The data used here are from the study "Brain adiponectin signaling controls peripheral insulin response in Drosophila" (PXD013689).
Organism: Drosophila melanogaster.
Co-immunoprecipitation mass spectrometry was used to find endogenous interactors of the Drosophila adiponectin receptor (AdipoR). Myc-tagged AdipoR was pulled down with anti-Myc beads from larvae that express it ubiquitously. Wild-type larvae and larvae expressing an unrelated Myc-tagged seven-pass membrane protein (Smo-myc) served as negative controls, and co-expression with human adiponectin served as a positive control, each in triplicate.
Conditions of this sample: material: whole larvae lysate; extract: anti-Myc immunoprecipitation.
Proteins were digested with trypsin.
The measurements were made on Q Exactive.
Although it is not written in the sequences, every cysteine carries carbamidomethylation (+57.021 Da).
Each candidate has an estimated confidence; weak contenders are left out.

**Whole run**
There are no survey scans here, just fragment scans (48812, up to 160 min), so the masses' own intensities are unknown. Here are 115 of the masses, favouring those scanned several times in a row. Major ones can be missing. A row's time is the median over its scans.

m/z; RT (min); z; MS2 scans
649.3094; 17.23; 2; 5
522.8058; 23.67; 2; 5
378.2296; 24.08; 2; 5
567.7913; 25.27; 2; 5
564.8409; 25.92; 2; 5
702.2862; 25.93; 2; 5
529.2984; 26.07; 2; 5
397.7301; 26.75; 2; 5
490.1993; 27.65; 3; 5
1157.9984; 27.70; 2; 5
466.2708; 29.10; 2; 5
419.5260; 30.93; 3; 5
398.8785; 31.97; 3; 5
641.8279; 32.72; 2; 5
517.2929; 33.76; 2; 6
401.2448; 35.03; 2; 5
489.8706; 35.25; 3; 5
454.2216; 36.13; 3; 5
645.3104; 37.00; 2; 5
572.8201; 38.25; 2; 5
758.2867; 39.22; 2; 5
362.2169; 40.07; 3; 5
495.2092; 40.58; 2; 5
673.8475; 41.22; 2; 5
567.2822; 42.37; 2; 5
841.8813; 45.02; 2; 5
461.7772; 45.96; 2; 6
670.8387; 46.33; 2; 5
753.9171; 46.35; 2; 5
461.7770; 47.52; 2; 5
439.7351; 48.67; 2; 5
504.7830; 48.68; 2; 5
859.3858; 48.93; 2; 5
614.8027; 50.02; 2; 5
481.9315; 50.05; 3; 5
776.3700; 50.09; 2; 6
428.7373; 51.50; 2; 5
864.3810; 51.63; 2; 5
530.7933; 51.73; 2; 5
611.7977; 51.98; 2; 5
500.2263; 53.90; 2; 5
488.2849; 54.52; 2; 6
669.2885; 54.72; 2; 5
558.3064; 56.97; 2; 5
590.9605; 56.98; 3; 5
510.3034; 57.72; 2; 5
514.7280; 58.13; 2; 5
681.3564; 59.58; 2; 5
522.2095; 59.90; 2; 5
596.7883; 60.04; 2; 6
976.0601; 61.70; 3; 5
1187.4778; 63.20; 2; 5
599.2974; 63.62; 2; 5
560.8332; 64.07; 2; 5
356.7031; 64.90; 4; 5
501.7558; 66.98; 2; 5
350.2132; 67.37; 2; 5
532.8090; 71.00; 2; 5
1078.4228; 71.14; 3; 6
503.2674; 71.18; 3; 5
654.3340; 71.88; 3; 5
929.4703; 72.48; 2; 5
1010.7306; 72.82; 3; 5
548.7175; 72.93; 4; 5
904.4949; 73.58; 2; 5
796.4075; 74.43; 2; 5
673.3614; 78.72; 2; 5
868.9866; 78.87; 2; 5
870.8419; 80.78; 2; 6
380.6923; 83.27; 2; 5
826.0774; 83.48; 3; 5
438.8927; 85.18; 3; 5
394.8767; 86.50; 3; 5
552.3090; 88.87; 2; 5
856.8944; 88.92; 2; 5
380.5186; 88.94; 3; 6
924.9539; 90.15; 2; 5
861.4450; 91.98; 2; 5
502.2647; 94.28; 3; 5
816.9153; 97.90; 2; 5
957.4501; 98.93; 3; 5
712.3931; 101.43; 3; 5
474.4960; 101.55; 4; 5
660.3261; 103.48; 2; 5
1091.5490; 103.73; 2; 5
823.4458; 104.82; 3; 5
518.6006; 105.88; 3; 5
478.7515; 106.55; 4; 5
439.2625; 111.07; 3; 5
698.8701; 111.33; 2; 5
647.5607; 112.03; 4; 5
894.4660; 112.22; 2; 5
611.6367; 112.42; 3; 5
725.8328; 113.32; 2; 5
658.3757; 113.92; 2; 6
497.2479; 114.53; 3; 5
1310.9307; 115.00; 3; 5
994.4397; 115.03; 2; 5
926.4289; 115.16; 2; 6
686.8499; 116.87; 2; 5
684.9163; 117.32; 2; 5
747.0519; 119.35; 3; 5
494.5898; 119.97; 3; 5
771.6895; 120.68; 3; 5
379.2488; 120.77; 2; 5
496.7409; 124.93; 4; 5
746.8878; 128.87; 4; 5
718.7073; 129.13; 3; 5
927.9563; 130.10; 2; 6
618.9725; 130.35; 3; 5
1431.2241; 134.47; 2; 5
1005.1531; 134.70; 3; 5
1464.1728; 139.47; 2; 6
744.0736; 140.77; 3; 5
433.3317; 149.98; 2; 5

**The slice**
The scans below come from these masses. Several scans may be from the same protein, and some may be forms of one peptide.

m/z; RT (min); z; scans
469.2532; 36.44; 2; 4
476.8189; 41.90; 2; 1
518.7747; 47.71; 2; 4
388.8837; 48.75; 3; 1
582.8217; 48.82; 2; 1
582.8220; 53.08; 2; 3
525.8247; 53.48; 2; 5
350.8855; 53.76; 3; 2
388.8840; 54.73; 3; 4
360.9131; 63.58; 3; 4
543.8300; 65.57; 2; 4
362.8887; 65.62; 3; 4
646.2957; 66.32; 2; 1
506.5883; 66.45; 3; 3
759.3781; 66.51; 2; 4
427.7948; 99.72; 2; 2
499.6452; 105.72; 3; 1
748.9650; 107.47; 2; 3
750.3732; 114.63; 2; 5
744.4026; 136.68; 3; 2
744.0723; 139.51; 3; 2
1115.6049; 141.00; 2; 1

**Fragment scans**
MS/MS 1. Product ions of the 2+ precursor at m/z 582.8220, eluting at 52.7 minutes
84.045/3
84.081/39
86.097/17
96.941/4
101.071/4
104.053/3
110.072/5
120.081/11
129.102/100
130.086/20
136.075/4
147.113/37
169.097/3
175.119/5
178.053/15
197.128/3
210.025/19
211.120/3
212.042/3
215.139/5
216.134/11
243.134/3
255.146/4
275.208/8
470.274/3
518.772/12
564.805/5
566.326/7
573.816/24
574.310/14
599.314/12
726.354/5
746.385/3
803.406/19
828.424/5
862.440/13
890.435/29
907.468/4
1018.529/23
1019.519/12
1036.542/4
Hits:
1) AREIEFGSKK (99%)
Source protein: Small ribosomal subunit protein eS7 (RpS7, Q9VA91)
Peak labels:
147.11  y1
275.21  y2
566.33  y5
470.27  b4
599.31  b5
746.39  b6
803.41  b7
890.44  b8
1018.53  b9
129.10  y1-H2O
130.09  y1-NH3
211.12  b2-NH3
862.44  a8
573.82  p-H2O^2
574.31  p-NH3^2
215.14  EI-CO internal
216.13  SK internal
243.13  EI internal
84.05  immonium E-H2O
84.08  immonium K-NH3
86.10  immonium L/I
120.08  immonium F

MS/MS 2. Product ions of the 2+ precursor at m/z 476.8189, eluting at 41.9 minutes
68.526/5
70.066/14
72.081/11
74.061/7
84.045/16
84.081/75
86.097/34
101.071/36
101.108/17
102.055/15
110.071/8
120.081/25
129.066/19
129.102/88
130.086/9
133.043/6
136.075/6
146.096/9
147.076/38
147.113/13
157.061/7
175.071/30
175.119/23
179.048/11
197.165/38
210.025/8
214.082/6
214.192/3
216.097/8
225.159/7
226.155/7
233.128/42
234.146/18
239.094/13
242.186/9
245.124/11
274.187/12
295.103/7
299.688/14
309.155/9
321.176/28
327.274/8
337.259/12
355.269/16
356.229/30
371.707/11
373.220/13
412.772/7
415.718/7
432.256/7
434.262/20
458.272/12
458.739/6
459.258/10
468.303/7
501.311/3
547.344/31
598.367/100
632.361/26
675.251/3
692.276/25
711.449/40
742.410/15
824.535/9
Hits:
1) KILPKPTR (99%)
Source protein: Small ribosomal subunit protein eS7 (RpS7, Q9VA91)
Peak labels:
175.12  y1
373.22  y3
501.31  y4
598.37  y5
299.69  y5^2
711.45  y6
356.23  y6^2
824.54  y7
412.77  y7^2
242.19  b2
355.27  b3
225.16  b2-NH3
337.26  b3-H2O
101.11  a1
214.19  a2
327.27  a3
468.30  p-NH3^2
70.07  immonium P
74.06  immonium T
84.08  immonium K-NH3
86.10  immonium L/I

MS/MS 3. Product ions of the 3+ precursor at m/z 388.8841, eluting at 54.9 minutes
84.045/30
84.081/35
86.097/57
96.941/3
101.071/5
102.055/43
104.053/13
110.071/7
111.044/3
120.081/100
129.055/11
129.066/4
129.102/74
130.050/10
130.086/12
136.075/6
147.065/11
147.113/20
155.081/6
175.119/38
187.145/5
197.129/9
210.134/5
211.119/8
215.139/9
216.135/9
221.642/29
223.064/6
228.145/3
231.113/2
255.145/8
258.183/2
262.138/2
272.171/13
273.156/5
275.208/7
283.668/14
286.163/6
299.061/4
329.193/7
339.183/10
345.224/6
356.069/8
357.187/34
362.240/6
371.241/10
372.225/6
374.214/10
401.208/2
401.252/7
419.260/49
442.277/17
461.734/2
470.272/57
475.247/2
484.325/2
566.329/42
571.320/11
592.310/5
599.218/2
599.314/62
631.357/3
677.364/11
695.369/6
The same neutral mass as scan 1, at another charge, but 2 min later. Recurring here: scan 1's b4, b5, y1, y2 and y5.
Hits:
1) AREIEFGSKK (99%)
Source protein: Small ribosomal subunit protein eS7 (RpS7, Q9VA91)
Peak labels:
147.11  y1
275.21  y2
362.24  y3
419.26  y4
210.13  y4^2
566.33  y5
283.67  y5^2
695.37  y6
228.15  b2
357.19  b3
470.27  b4
599.31  b5
129.10  y1-H2O
130.09  y1-NH3
258.18  y2-NH3
401.25  y4-H2O
677.36  y6-H2O
211.12  b2-NH3
329.19  a3
442.28  a4
571.32  a5
216.14  SK internal
255.15  GSK-H2O internal
273.16  GSK internal
84.05  immonium E-H2O
84.08  immonium K-NH3
86.10  immonium L/I
102.06  immonium E
120.08  immonium F

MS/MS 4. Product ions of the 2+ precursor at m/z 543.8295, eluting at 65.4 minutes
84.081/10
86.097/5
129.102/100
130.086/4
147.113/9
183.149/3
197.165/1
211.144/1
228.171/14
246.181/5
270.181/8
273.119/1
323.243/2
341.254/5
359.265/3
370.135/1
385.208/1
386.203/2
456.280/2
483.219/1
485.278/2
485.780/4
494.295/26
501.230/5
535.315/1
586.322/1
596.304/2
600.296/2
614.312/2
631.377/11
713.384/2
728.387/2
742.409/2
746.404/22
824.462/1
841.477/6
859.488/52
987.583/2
Hits:
1) VKLDGSQLVK (99%)
Source protein: Small ribosomal subunit protein eS7 (RpS7, Q9VA91)
Peak labels:
147.11  y1
246.18  y2
359.27  y3
631.38  y6
746.40  y7
859.49  y8
987.58  y9
494.30  y9^2
228.17  b2
341.25  b3
456.28  b4
728.39  b7
841.48  b8
129.10  y1-H2O
130.09  y1-NH3
485.78  y9-NH3^2
211.14  b2-NH3
323.24  b3-H2O
535.32  p-NH3^2
273.12  GSQ internal
386.20  GSQL internal
84.08  immonium K-NH3
86.10  immonium L/I

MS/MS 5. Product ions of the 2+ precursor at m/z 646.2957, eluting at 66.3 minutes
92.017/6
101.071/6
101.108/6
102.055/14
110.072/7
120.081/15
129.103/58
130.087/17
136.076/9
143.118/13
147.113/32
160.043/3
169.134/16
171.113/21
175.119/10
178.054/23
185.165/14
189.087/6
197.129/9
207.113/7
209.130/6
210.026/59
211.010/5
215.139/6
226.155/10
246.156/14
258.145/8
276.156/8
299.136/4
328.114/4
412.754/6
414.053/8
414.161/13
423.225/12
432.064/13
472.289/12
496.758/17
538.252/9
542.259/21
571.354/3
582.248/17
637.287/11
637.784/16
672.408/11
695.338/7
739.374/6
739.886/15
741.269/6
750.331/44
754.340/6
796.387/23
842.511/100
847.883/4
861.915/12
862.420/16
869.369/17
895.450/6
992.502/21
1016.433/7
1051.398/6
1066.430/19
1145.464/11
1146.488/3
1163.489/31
Hits:
1) KPGGSDPDDFEK (99%)
Source protein: Small ribosomal subunit protein eS7 (RpS7, Q9VA91)
Peak labels:
147.11  y1
276.16  y2
423.23  y3
538.25  y4
750.33  y6
1066.43  y10
1163.49  y11
582.25  y11^2
226.16  b2
542.26  b6
754.34  b8
869.37  b9
1016.43  b10
129.10  y1-H2O
130.09  y1-NH3
258.15  y2-H2O
209.13  b2-NH3
101.11  a1
637.29  p-H2O^2
637.78  p-NH3^2
299.14  PGGS internal
328.11  DPD internal
414.16  PGGSD internal
102.06  immonium E
120.08  immonium F

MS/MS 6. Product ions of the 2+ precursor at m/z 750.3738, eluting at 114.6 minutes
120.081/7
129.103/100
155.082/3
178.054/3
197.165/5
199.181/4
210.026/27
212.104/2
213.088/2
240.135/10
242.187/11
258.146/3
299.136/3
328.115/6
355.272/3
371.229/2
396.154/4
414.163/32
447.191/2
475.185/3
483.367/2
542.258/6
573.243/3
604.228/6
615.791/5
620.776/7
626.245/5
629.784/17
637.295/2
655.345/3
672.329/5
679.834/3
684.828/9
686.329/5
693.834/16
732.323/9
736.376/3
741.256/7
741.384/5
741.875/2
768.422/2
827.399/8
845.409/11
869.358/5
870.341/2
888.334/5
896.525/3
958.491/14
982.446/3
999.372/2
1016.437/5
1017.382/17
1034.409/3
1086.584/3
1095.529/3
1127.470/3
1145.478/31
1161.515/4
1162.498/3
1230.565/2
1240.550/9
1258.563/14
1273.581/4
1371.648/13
Hits: unassigned

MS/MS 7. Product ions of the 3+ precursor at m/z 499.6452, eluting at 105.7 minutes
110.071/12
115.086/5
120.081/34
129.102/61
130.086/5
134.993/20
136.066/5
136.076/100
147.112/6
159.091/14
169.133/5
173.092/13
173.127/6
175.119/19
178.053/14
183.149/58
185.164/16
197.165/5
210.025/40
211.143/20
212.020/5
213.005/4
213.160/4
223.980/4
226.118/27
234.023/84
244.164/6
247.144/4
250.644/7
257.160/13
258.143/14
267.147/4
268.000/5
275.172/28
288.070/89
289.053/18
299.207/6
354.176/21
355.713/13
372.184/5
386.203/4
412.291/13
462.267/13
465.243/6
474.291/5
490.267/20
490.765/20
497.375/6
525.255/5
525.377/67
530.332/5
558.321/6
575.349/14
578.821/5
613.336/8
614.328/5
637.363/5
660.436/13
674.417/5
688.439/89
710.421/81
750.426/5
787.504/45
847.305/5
Hits:
1) KAVIIYVPIPQQK (99%)
Source protein: Small ribosomal subunit protein eS7 (RpS7, Q9VA91)
Peak labels:
147.11  y1
275.17  y2
250.64  y4^2
710.42  y6
355.71  y6^2
299.21  b3
412.29  b4
525.38  b5
688.44  b6
787.50  b7
129.10  y1-H2O
130.09  y1-NH3
257.16  y2-H2O
258.14  y2-NH3
386.20  y3-NH3
354.18  PQQ internal
136.08  immonium Y

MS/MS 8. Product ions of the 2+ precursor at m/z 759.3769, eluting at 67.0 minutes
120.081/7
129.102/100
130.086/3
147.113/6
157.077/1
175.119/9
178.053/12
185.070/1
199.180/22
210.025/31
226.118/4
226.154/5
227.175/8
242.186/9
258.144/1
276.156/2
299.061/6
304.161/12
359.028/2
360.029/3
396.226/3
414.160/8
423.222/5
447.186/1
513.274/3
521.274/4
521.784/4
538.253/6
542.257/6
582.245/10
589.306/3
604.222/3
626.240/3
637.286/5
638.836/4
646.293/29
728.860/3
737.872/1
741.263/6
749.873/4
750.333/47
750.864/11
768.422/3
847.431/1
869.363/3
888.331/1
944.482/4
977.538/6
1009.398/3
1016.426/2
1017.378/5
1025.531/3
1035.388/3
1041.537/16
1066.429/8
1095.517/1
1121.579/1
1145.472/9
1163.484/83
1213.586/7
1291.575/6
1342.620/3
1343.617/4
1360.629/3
Relative to scan 5, the neutral mass is about 226.16 Da heavier. Shared peaks include that scan's y1, y2, y3, y4, y6, y10, y11 and y11^2. Shifted by that mass: that scan's b6 to 768.42 (b8 here), b9 to 1095.52 (b11 here).
Hits:
1) IIKPGGSDPDDFEK (99%)
Source protein: Small ribosomal subunit protein eS7 (RpS7, Q9VA91)
Peak labels:
147.11  y1
276.16  y2
423.22  y3
538.25  y4
750.33  y6
1009.40  y9
1066.43  y10
1163.48  y11
582.25  y11^2
1291.58  y12
646.29  y12^2
227.18  b2
768.42  b8
1095.52  b11
129.10  y1-H2O
130.09  y1-NH3
258.14  y2-H2O
1145.47  y11-H2O
637.29  y12-H2O^2
199.18  a2
750.86  p-NH3^2
226.15  KP internal
242.19  IK internal
414.16  PGGSD internal
604.22  PDDFE internal
120.08  immonium F

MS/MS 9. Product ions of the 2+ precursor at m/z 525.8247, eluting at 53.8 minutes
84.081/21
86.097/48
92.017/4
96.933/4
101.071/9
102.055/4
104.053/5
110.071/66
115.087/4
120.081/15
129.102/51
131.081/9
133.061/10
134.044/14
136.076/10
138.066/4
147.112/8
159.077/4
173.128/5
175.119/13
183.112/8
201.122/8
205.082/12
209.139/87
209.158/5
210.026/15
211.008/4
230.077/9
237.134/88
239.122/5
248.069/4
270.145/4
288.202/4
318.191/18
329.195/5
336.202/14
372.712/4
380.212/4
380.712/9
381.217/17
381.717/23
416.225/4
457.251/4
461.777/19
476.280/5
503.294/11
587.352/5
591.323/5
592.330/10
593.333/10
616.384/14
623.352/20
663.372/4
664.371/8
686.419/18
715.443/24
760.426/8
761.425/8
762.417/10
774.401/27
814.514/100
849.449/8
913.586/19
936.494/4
Hits:
1) HVVVIAERK (99%)
Source protein: Small ribosomal subunit protein eS7 (RpS7, Q9VA91)
Peak labels:
147.11  y1
503.29  y4
616.38  y5
715.44  y6
814.51  y7
913.59  y8
237.13  b2
336.20  b3
129.10  y1-H2O
318.19  b3-H2O
209.14  a2
84.08  immonium K-NH3
86.10  immonium L/I
102.06  immonium E
110.07  immonium H

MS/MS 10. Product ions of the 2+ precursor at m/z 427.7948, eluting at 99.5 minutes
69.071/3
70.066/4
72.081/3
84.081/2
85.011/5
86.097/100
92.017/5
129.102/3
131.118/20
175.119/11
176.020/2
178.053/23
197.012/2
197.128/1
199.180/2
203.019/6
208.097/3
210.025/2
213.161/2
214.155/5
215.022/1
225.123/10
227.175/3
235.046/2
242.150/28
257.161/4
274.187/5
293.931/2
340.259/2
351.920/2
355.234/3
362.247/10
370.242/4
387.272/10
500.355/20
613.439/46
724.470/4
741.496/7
Hits:
1) IQIILVR (95%)
Source protein: Small ribosomal subunit protein eS7 (RpS7, Q9VA91)
Peak labels:
175.12  y1
274.19  y2
387.27  y3
500.36  y4
613.44  y5
741.50  y6
242.15  b2
355.23  b3
257.16  y2-NH3
370.24  y3-NH3
724.47  y6-NH3
225.12  b2-NH3
214.16  a2
199.18  II-CO internal
213.16  LV internal
227.18  II internal
340.26  IIL internal
72.08  immonium V
86.10  immonium L/I

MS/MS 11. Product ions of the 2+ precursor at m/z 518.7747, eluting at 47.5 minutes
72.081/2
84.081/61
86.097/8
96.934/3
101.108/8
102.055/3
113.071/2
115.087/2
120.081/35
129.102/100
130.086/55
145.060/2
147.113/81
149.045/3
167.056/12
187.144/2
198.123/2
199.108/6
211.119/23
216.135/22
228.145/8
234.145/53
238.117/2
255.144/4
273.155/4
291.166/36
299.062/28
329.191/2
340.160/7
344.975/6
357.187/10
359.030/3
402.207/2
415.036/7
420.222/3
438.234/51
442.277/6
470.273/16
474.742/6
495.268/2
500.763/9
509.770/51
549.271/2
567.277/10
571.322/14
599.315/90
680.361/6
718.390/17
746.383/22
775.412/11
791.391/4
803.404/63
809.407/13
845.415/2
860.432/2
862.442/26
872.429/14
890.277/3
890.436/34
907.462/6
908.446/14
Compared with scan 1, the neutral mass is about 128.09 Da lighter. Shared peaks include scan 1's b4, b5, b6, b7, b8 and y1. Shifted by that mass: scan 1's y5 to 438.23 (y4 here).
Hits:
1) AREIEFGSK (99%)
Source protein: Small ribosomal subunit protein eS7 (RpS7, Q9VA91)
Peak labels:
147.11  y1
234.15  y2
291.17  y3
438.23  y4
567.28  y5
680.36  y6
809.41  y7
228.15  b2
357.19  b3
470.27  b4
599.32  b5
746.38  b6
803.40  b7
402.21  b7^2
890.44  b8
129.10  y1-H2O
130.09  y1-NH3
216.14  y2-H2O
273.16  y3-H2O
420.22  y4-H2O
549.27  y5-H2O
791.39  y7-H2O
474.74  y8-NH3^2
211.12  b2-NH3
340.16  b3-NH3
872.43  b8-H2O
329.19  a3
442.28  a4
571.32  a5
718.39  a6
775.41  a7
862.44  a8
509.77  p-H2O^2
145.06  GS internal
84.08  immonium K-NH3
86.10  immonium L/I
101.11  immonium K
102.06  immonium E
120.08  immonium F

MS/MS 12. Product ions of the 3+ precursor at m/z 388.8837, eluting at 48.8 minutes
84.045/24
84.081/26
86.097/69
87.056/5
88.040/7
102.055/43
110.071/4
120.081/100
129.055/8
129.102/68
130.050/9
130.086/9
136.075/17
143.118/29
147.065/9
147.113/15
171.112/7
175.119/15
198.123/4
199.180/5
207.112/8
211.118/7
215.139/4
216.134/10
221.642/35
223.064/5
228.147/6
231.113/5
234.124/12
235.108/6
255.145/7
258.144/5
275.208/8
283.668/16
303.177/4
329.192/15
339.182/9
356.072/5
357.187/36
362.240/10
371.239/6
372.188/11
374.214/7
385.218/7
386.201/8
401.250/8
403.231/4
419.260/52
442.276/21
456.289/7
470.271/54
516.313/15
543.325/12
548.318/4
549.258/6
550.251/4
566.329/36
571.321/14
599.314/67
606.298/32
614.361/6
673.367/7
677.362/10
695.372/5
The same neutral mass as scan 1, in a different charge state, but 4 min earlier. Shared peaks include scan 1's b4, b5, y1, y2 and y5.
Hits:
1) AREIEFGSKK (99%)
Source protein: Small ribosomal subunit protein eS7 (RpS7, Q9VA91)
Peak labels:
147.11  y1
275.21  y2
362.24  y3
419.26  y4
566.33  y5
283.67  y5^2
695.37  y6
228.15  b2
357.19  b3
470.27  b4
599.31  b5
129.10  y1-H2O
130.09  y1-NH3
401.25  y4-H2O
548.32  y5-H2O
677.36  y6-H2O
211.12  b2-NH3
329.19  a3
442.28  a4
571.32  a5
198.12  SK-H2O internal
216.13  SK internal
84.05  immonium E-H2O
84.08  immonium K-NH3
86.10  immonium L/I
102.06  immonium E
120.08  immonium F

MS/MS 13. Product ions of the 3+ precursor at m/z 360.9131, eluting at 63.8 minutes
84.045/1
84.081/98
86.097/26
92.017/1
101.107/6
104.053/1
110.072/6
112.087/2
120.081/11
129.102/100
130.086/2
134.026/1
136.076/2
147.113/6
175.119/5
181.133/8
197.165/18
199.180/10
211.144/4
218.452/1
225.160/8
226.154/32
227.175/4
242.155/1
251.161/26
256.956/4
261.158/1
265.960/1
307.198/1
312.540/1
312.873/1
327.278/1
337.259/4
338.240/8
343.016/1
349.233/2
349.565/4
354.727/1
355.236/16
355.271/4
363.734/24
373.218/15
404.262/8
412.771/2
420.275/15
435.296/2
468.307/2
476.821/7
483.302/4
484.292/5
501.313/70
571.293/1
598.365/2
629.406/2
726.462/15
Compared with scan 2, the neutral mass is about 128.09 Da heavier. The peaks in common include scan 2's b3. Shifted by that mass, divided by the ion's charge: scan 2's y3 to 501.31 (y4 here), y4 to 629.41 (y5 here), y5 to 726.46 (y6 here), y5^2 to 363.73 (y6^2 here), y6^2 to 420.28 (y7^2 here).
Hits:
1) KILPKPTRK (99%)
Source protein: Small ribosomal subunit protein eS7 (RpS7, Q9VA91)
Peak labels:
147.11  y1
404.26  y3
501.31  y4
251.16  y4^2
629.41  y5
726.46  y6
363.73  y6^2
420.28  y7^2
476.82  y8^2
355.27  b3
129.10  y1-H2O
130.09  y1-NH3
483.30  y4-H2O
484.29  y4-NH3
242.16  y4-H2O^2
354.73  y6-H2O^2
468.31  y8-NH3^2
225.16  b2-NH3
337.26  b3-H2O
338.24  b3-NH3
435.30  b4-NH3
101.11  a1
327.28  a3
355.24  p-NH3^3
199.18  IL-CO internal
211.14  LP internal
226.15  PK internal
227.18  IL internal
84.08  immonium K-NH3
86.10  immonium L/I
112.09  immonium R-NH3

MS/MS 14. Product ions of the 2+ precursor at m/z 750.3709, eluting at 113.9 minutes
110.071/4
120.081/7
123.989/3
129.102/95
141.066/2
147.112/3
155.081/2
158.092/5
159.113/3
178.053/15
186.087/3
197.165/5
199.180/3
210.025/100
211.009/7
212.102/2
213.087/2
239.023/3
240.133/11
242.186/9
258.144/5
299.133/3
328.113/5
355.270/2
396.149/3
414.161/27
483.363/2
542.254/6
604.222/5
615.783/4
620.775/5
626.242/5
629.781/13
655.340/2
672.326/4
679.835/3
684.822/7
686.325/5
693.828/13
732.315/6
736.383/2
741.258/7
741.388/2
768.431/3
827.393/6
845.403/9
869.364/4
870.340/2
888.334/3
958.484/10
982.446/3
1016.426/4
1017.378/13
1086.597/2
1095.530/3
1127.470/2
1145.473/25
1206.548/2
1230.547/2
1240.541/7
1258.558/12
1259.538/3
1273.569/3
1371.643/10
Hits: unknown

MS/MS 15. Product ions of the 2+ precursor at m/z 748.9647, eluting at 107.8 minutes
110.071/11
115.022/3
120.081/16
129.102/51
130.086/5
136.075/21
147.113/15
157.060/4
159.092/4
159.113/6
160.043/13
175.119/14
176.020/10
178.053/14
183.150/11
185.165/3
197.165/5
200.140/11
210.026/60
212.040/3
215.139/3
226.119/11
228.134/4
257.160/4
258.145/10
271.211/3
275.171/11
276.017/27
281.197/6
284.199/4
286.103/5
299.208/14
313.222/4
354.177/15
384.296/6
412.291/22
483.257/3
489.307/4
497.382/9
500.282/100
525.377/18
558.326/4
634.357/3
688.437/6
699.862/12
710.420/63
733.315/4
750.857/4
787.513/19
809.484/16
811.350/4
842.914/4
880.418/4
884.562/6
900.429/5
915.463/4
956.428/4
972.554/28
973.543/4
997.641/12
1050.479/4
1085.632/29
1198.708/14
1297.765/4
Same neutral mass as scan 7, at another charge, but 2 min later. The peaks in common include that scan's b3, b4, b5, b6, b7, y1, y2 and y6.
Hits:
1) KAVIIYVPIPQQK (99%)
Source protein: Small ribosomal subunit protein eS7 (RpS7, Q9VA91)
Peak labels:
147.11  y1
275.17  y2
500.28  y4
710.42  y6
809.48  y7
972.55  y8
1085.63  y9
1198.71  y10
200.14  b2
299.21  b3
412.29  b4
525.38  b5
688.44  b6
787.51  b7
884.56  b8
997.64  b9
129.10  y1-H2O
130.09  y1-NH3
257.16  y2-H2O
258.15  y2-NH3
483.26  y4-NH3
281.20  b3-H2O
271.21  a3
384.30  a4
497.38  a5
226.12  PQ internal
284.20  AVI internal
354.18  PQQ internal
489.31  VIIY internal
136.08  immonium Y

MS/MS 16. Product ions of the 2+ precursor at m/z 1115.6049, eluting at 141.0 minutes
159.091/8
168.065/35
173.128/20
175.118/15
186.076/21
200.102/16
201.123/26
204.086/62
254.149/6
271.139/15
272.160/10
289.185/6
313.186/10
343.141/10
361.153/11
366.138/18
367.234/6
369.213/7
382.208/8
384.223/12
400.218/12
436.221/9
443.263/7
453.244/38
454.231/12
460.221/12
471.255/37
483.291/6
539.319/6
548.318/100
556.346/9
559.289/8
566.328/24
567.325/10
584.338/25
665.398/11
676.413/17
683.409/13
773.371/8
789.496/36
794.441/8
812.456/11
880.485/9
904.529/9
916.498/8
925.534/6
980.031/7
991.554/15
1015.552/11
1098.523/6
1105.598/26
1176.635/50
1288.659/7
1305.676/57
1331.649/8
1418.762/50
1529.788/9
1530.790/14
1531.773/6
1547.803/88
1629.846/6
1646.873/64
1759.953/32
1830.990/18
Hits:
1) SIAQALVELEANSDLKPYLR (99%)
Source protein: Small ribosomal subunit protein eS7 (RpS7, Q9VA91)
Peak labels:
175.12  y1
548.32  y4
676.41  y5
789.50  y6
904.53  y7
991.55  y8
1105.60  y9
1176.64  y10
1305.68  y11
1418.76  y12
1547.80  y13
1646.87  y14
1759.95  y15
880.49  y15^2
1830.99  y16
980.03  y17^2
1015.55  y18^2
201.12  b2
272.16  b3
400.22  b4
471.26  b5
584.34  b6
683.41  b7
812.46  b8
925.53  b9
1288.66  y11-NH3
1529.79  y13-H2O
1530.79  y13-NH3
1629.85  y14-NH3
254.15  b3-H2O
382.21  b4-H2O
453.24  b5-H2O
454.23  b5-NH3
566.33  b6-H2O
665.40  b7-H2O
794.44  b8-H2O
173.13  a2
443.26  a5
556.35  a6
200.10  AQ internal
271.14  AQA internal
313.19  IAQ internal
384.22  IAQA internal

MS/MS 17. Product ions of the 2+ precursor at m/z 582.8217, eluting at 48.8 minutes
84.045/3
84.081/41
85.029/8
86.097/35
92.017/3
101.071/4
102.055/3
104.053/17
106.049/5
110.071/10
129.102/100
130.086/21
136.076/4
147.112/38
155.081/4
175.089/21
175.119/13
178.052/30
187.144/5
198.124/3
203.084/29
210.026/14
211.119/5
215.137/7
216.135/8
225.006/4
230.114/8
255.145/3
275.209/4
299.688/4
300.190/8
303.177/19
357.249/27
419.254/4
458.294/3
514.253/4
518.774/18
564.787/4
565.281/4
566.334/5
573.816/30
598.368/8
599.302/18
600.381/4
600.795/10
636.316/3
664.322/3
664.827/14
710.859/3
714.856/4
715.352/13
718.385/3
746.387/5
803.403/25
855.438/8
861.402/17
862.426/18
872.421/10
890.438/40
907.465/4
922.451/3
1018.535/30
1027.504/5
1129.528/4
The same neutral mass as scan 12, in a different charge state and at about the same time. The peaks in common include that scan's y1, y2, y4 and y5.
Hits:
1) AREIEFGSKK (99%)
Source protein: Small ribosomal subunit protein eS7 (RpS7, Q9VA91)
Peak labels:
147.11  y1
275.21  y2
419.25  y4
566.33  y5
746.39  b6
803.40  b7
890.44  b8
1018.54  b9
129.10  y1-H2O
130.09  y1-NH3
211.12  b2-NH3
872.42  b8-H2O
718.39  a6
573.82  p-H2O^2
84.05  immonium E-H2O
84.08  immonium K-NH3
86.10  immonium L/I
102.06  immonium E

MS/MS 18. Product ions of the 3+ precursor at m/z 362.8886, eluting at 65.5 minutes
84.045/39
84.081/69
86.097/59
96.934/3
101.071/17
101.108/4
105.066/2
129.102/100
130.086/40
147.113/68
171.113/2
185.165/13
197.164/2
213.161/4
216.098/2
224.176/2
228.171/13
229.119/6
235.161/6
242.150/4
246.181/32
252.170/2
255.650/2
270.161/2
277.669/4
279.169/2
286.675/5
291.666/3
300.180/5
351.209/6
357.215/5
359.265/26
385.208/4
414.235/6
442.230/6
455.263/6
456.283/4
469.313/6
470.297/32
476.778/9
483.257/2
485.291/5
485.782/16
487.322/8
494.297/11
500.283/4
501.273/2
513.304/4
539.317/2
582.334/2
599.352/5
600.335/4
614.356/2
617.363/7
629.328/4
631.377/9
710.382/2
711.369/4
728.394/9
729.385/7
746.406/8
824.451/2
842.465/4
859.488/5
The same neutral mass as scan 4, at another charge and at about the same time. Shared peaks include scan 4's b7, y1, y2, y3, y6, y7, y8 and y9^2.
Hits:
1) VKLDGSQLVK (99%)
Source protein: Small ribosomal subunit protein eS7 (RpS7, Q9VA91)
Peak labels:
147.11  y1
246.18  y2
359.27  y3
487.32  y4
631.38  y6
746.41  y7
859.49  y8
494.30  y9^2
228.17  b2
456.28  b4
513.30  b5
600.34  b6
728.39  b7
129.10  y1-H2O
130.09  y1-NH3
469.31  y4-H2O
470.30  y4-NH3
279.17  y5-NH3^2
614.36  y6-NH3
729.39  y7-NH3
842.47  y8-NH3
485.29  y9-H2O^2
485.78  y9-NH3^2
291.67  b6-H2O^2
710.38  b7-H2O
711.37  b7-NH3
824.45  b8-NH3
357.22  p-NH3^3
185.17  LV-CO internal
213.16  LV internal
216.10  SQ internal
229.12  LD internal
242.15  QL internal
414.24  KLDG internal
84.05  immonium Q-NH3
84.08  immonium K-NH3
86.10  immonium L/I
101.07  immonium Q
101.11  immonium K

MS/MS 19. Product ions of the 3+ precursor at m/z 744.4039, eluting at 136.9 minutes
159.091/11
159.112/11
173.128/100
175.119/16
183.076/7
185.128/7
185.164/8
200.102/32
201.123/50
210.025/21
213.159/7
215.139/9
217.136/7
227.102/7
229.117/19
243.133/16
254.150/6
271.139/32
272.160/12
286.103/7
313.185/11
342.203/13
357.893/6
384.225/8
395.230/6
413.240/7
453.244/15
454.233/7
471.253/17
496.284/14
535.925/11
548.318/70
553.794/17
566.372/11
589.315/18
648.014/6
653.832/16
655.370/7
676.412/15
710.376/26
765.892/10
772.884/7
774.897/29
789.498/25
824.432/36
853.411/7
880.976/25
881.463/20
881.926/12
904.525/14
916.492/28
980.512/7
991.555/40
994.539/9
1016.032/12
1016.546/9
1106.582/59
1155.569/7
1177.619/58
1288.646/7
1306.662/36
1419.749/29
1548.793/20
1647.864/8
Against scan 16, this peptide measures about 0.99 Da heavier. The peaks in common include scan 16's b3, b5, y1, y4, y5, y6, y7 and y8. Shifted by that mass: scan 16's y9 to 1106.58, y10 to 1177.62, y11 to 1306.66, y12 to 1419.75, y13 to 1548.79.
Hits:
1) SIAQALVELEAN(+0.98)SDLKPYLR (99%)
Source protein: Small ribosomal subunit protein eS7 (RpS7, Q9VA91)
Peak labels:
175.12  y1
548.32  y4
676.41  y5
789.50  y6
904.53  y7
991.56  y8
496.28  y8^2
1106.58  y9
553.79  y9^2
1177.62  y10
589.32  y10^2
1306.66  y11
653.83  y11^2
1419.75  y12
710.38  y12^2
1548.79  y13
774.90  y13^2
1647.86  y14
824.43  y14^2
880.98  y15^2
916.49  y16^2
1016.03  y18^2
201.12  b2
272.16  b3
471.25  b5
1288.65  y11-H2O
765.89  y13-H2O^2
254.15  b3-H2O
453.24  b5-H2O
454.23  b5-NH3
173.13  a2
185.13  IA internal
185.16  LV-CO internal
200.10  AQ internal
213.16  LV internal
215.14  EL-CO internal
229.12  VE internal
243.13  EL internal
271.14  AQA internal
313.19  IAQ internal
342.20  LVE internal
384.23  IAQA internal
413.24  ALVE internal

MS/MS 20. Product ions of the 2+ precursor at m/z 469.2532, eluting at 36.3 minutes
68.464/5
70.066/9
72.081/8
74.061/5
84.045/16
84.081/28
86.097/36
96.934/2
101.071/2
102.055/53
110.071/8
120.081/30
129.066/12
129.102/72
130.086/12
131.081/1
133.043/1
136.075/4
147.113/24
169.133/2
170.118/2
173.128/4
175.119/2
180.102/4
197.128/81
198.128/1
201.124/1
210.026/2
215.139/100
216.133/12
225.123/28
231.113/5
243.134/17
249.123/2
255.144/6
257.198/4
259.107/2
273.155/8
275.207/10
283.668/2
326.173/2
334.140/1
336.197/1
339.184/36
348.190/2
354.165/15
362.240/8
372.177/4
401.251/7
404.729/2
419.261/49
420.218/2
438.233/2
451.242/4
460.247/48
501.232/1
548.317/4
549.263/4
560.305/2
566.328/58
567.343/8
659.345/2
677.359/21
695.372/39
Compared with scan 17, the neutral mass is about 227.14 Da lighter. Shared peaks include that scan's y1, y2, y4 and y5.
Hits:
1) EIEFGSKK (99%)
Source protein: Small ribosomal subunit protein eS7 (RpS7, Q9VA91)
Peak labels:
147.11  y1
275.21  y2
362.24  y3
419.26  y4
566.33  y5
283.67  y5^2
695.37  y6
348.19  y6^2
404.73  y7^2
243.13  b2
372.18  b3
129.10  y1-H2O
130.09  y1-NH3
257.20  y2-H2O
401.25  y4-H2O
548.32  y5-H2O
677.36  y6-H2O
339.18  y6-H2O^2
225.12  b2-H2O
354.17  b3-H2O
501.23  b4-H2O
102.06  a1
215.14  a2
460.25  p-H2O^2
216.13  SK internal
255.14  GSK-H2O internal
273.16  GSK internal
334.14  EFG internal
84.05  immonium E-H2O
84.08  immonium K-NH3
86.10  immonium L/I
120.08  immonium F

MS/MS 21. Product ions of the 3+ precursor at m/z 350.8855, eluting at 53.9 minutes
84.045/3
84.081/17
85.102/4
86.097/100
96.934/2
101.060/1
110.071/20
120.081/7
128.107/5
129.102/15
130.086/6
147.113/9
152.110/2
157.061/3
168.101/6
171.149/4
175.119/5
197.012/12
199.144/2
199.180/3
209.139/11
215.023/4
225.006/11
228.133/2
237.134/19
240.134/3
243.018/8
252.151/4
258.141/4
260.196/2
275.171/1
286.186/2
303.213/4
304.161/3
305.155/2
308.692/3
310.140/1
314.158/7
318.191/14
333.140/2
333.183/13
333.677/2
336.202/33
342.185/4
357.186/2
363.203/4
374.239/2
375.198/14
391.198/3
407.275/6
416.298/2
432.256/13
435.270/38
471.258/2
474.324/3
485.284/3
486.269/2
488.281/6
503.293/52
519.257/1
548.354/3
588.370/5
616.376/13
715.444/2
The same neutral mass as scan 9, at another charge and at about the same time. Recurring here: scan 9's b2, b3, y1, y4, y5 and y6.
Hits:
1) HVVVIAERK (99%)
Source protein: Small ribosomal subunit protein eS7 (RpS7, Q9VA91)
Peak labels:
147.11  y1
303.21  y2
152.11  y2^2
432.26  y3
503.29  y4
252.15  y4^2
616.38  y5
308.69  y5^2
715.44  y6
237.13  b2
336.20  b3
435.27  b4
548.35  b5
129.10  y1-H2O
130.09  y1-NH3
286.19  y2-NH3
485.28  y4-H2O
486.27  y4-NH3
318.19  b3-H2O
209.14  a2
407.28  a4
171.15  VV-CO internal
199.14  VV internal
357.19  AER internal
84.05  immonium E-H2O
84.08  immonium K-NH3
86.10  immonium L/I
110.07  immonium H

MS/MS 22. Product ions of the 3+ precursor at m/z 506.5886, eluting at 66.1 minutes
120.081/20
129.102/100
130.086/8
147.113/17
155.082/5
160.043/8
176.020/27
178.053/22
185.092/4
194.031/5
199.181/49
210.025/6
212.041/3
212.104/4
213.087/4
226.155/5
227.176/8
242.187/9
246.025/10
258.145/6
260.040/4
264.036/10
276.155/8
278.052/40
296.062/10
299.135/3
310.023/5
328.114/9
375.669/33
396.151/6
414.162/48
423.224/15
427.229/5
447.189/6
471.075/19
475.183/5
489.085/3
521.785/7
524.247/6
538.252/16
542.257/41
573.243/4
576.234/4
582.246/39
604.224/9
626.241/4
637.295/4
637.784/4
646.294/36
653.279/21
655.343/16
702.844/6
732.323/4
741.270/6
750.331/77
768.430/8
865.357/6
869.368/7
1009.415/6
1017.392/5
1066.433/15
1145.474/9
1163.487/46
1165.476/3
The same neutral mass as scan 8, at another charge. The peaks in common include scan 8's y3, y4, y6, y9, y10, y11, y11^2 and y12^2.
Hits:
1) IIKPGGSDPDDFEK (99%)
Source protein: Small ribosomal subunit protein eS7 (RpS7, Q9VA91)
Peak labels:
147.11  y1
276.16  y2
423.22  y3
538.25  y4
653.28  y5
750.33  y6
375.67  y6^2
865.36  y7
1009.42  y9
1066.43  y10
1163.49  y11
582.25  y11^2
646.29  y12^2
227.18  b2
768.43  b8
129.10  y1-H2O
130.09  y1-NH3
258.15  y2-H2O
732.32  y6-H2O
1145.47  y11-H2O
573.24  y11-H2O^2
637.30  y12-H2O^2
637.78  y12-NH3^2
199.18  a2
155.08  PG internal
185.09  DP-CO internal
212.10  PGG internal
213.09  DP internal
226.16  KP internal
242.19  IK internal
299.14  PGGS internal
328.11  DPD internal
414.16  PGGSD internal
475.18  PDDF internal
604.22  PDDFE internal
120.08  immonium F

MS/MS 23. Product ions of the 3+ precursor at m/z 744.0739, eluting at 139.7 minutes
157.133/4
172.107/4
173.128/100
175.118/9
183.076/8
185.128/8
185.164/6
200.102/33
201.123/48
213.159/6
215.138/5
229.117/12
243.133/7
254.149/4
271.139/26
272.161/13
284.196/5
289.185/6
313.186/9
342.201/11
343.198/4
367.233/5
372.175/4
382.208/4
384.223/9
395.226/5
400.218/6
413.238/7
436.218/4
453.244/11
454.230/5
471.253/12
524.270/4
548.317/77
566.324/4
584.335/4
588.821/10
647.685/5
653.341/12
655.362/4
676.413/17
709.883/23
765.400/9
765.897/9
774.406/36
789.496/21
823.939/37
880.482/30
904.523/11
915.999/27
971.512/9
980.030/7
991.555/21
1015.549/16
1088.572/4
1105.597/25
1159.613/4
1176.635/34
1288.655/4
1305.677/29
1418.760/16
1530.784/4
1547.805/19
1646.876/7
Same neutral mass as scan 16, at another charge. Shared peaks include scan 16's y10, y11, y12, y13, y14, y15^2, y17^2 and y18^2.
Hits:
1) SIAQALVELEANSDLKPYLR (99%)
Source protein: Small ribosomal subunit protein eS7 (RpS7, Q9VA91)
Peak labels:
175.12  y1
548.32  y4
676.41  y5
789.50  y6
904.52  y7
991.56  y8
1105.60  y9
1176.64  y10
588.82  y10^2
1305.68  y11
653.34  y11^2
1418.76  y12
709.88  y12^2
1547.81  y13
774.41  y13^2
1646.88  y14
823.94  y14^2
880.48  y15^2
916.00  y16^2
980.03  y17^2
1015.55  y18^2
201.12  b2
272.16  b3
400.22  b4
471.25  b5
584.34  b6
1088.57  y9-NH3
1159.61  y10-NH3
1288.66  y11-NH3
1530.78  y13-NH3
765.40  y13-H2O^2
765.90  y13-NH3^2
971.51  y17-NH3^2
254.15  b3-H2O
382.21  b4-H2O
453.24  b5-H2O
454.23  b5-NH3
566.32  b6-H2O
173.13  a2
157.13  IA-CO internal
172.11  AQ-CO internal
185.13  IA internal
185.16  LV-CO internal
200.10  AQ internal
213.16  LV internal
215.14  EL-CO internal
229.12  VE internal
243.13  EL internal
271.14  AQA internal
284.20  ALV internal
313.19  IAQ internal
342.20  LVE internal
372.18  ELE internal
384.22  IAQA internal
413.24  ALVE internal

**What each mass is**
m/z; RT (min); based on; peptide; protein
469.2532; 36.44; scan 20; EIEFGSKK; RpS7
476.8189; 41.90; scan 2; KILPKPTR; RpS7
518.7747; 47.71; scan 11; AREIEFGSK; RpS7
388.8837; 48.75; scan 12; AREIEFGSKK; RpS7
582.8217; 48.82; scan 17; AREIEFGSKK; RpS7
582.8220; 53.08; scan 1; AREIEFGSKK; RpS7
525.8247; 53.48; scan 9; HVVVIAERK; RpS7
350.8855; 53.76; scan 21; HVVVIAERK; RpS7
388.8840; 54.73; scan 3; AREIEFGSKK; RpS7
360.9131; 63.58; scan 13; KILPKPTRK; RpS7
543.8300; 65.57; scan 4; VKLDGSQLVK; RpS7
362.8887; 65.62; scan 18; VKLDGSQLVK; RpS7
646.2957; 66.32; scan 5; KPGGSDPDDFEK; RpS7
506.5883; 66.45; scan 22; IIKPGGSDPDDFEK; RpS7
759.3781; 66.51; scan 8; IIKPGGSDPDDFEK; RpS7
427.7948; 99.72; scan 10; IQIILVR; RpS7
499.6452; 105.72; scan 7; KAVIIYVPIPQQK; RpS7
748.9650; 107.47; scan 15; KAVIIYVPIPQQK; RpS7
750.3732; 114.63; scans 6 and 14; unknown; -
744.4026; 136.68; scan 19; SIAQALVELEAN(+0.98)SDLKPYLR; RpS7
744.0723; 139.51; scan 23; SIAQALVELEANSDLKPYLR; RpS7
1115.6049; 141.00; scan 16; SIAQALVELEANSDLKPYLR; RpS7

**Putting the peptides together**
- Scans 1, 2, 3, 4, 5, 7, 8, 9, 10, 11, 12, 13, 15, 16, 17, 18, 19, 20, 21, 22 and 23: 12 peptides of Small ribosomal subunit protein eS7 (RpS7, Q9VA91). These scans cover residues 7-40, 47-68, 73-79, 89-105 and 144-153 of its 194 residues.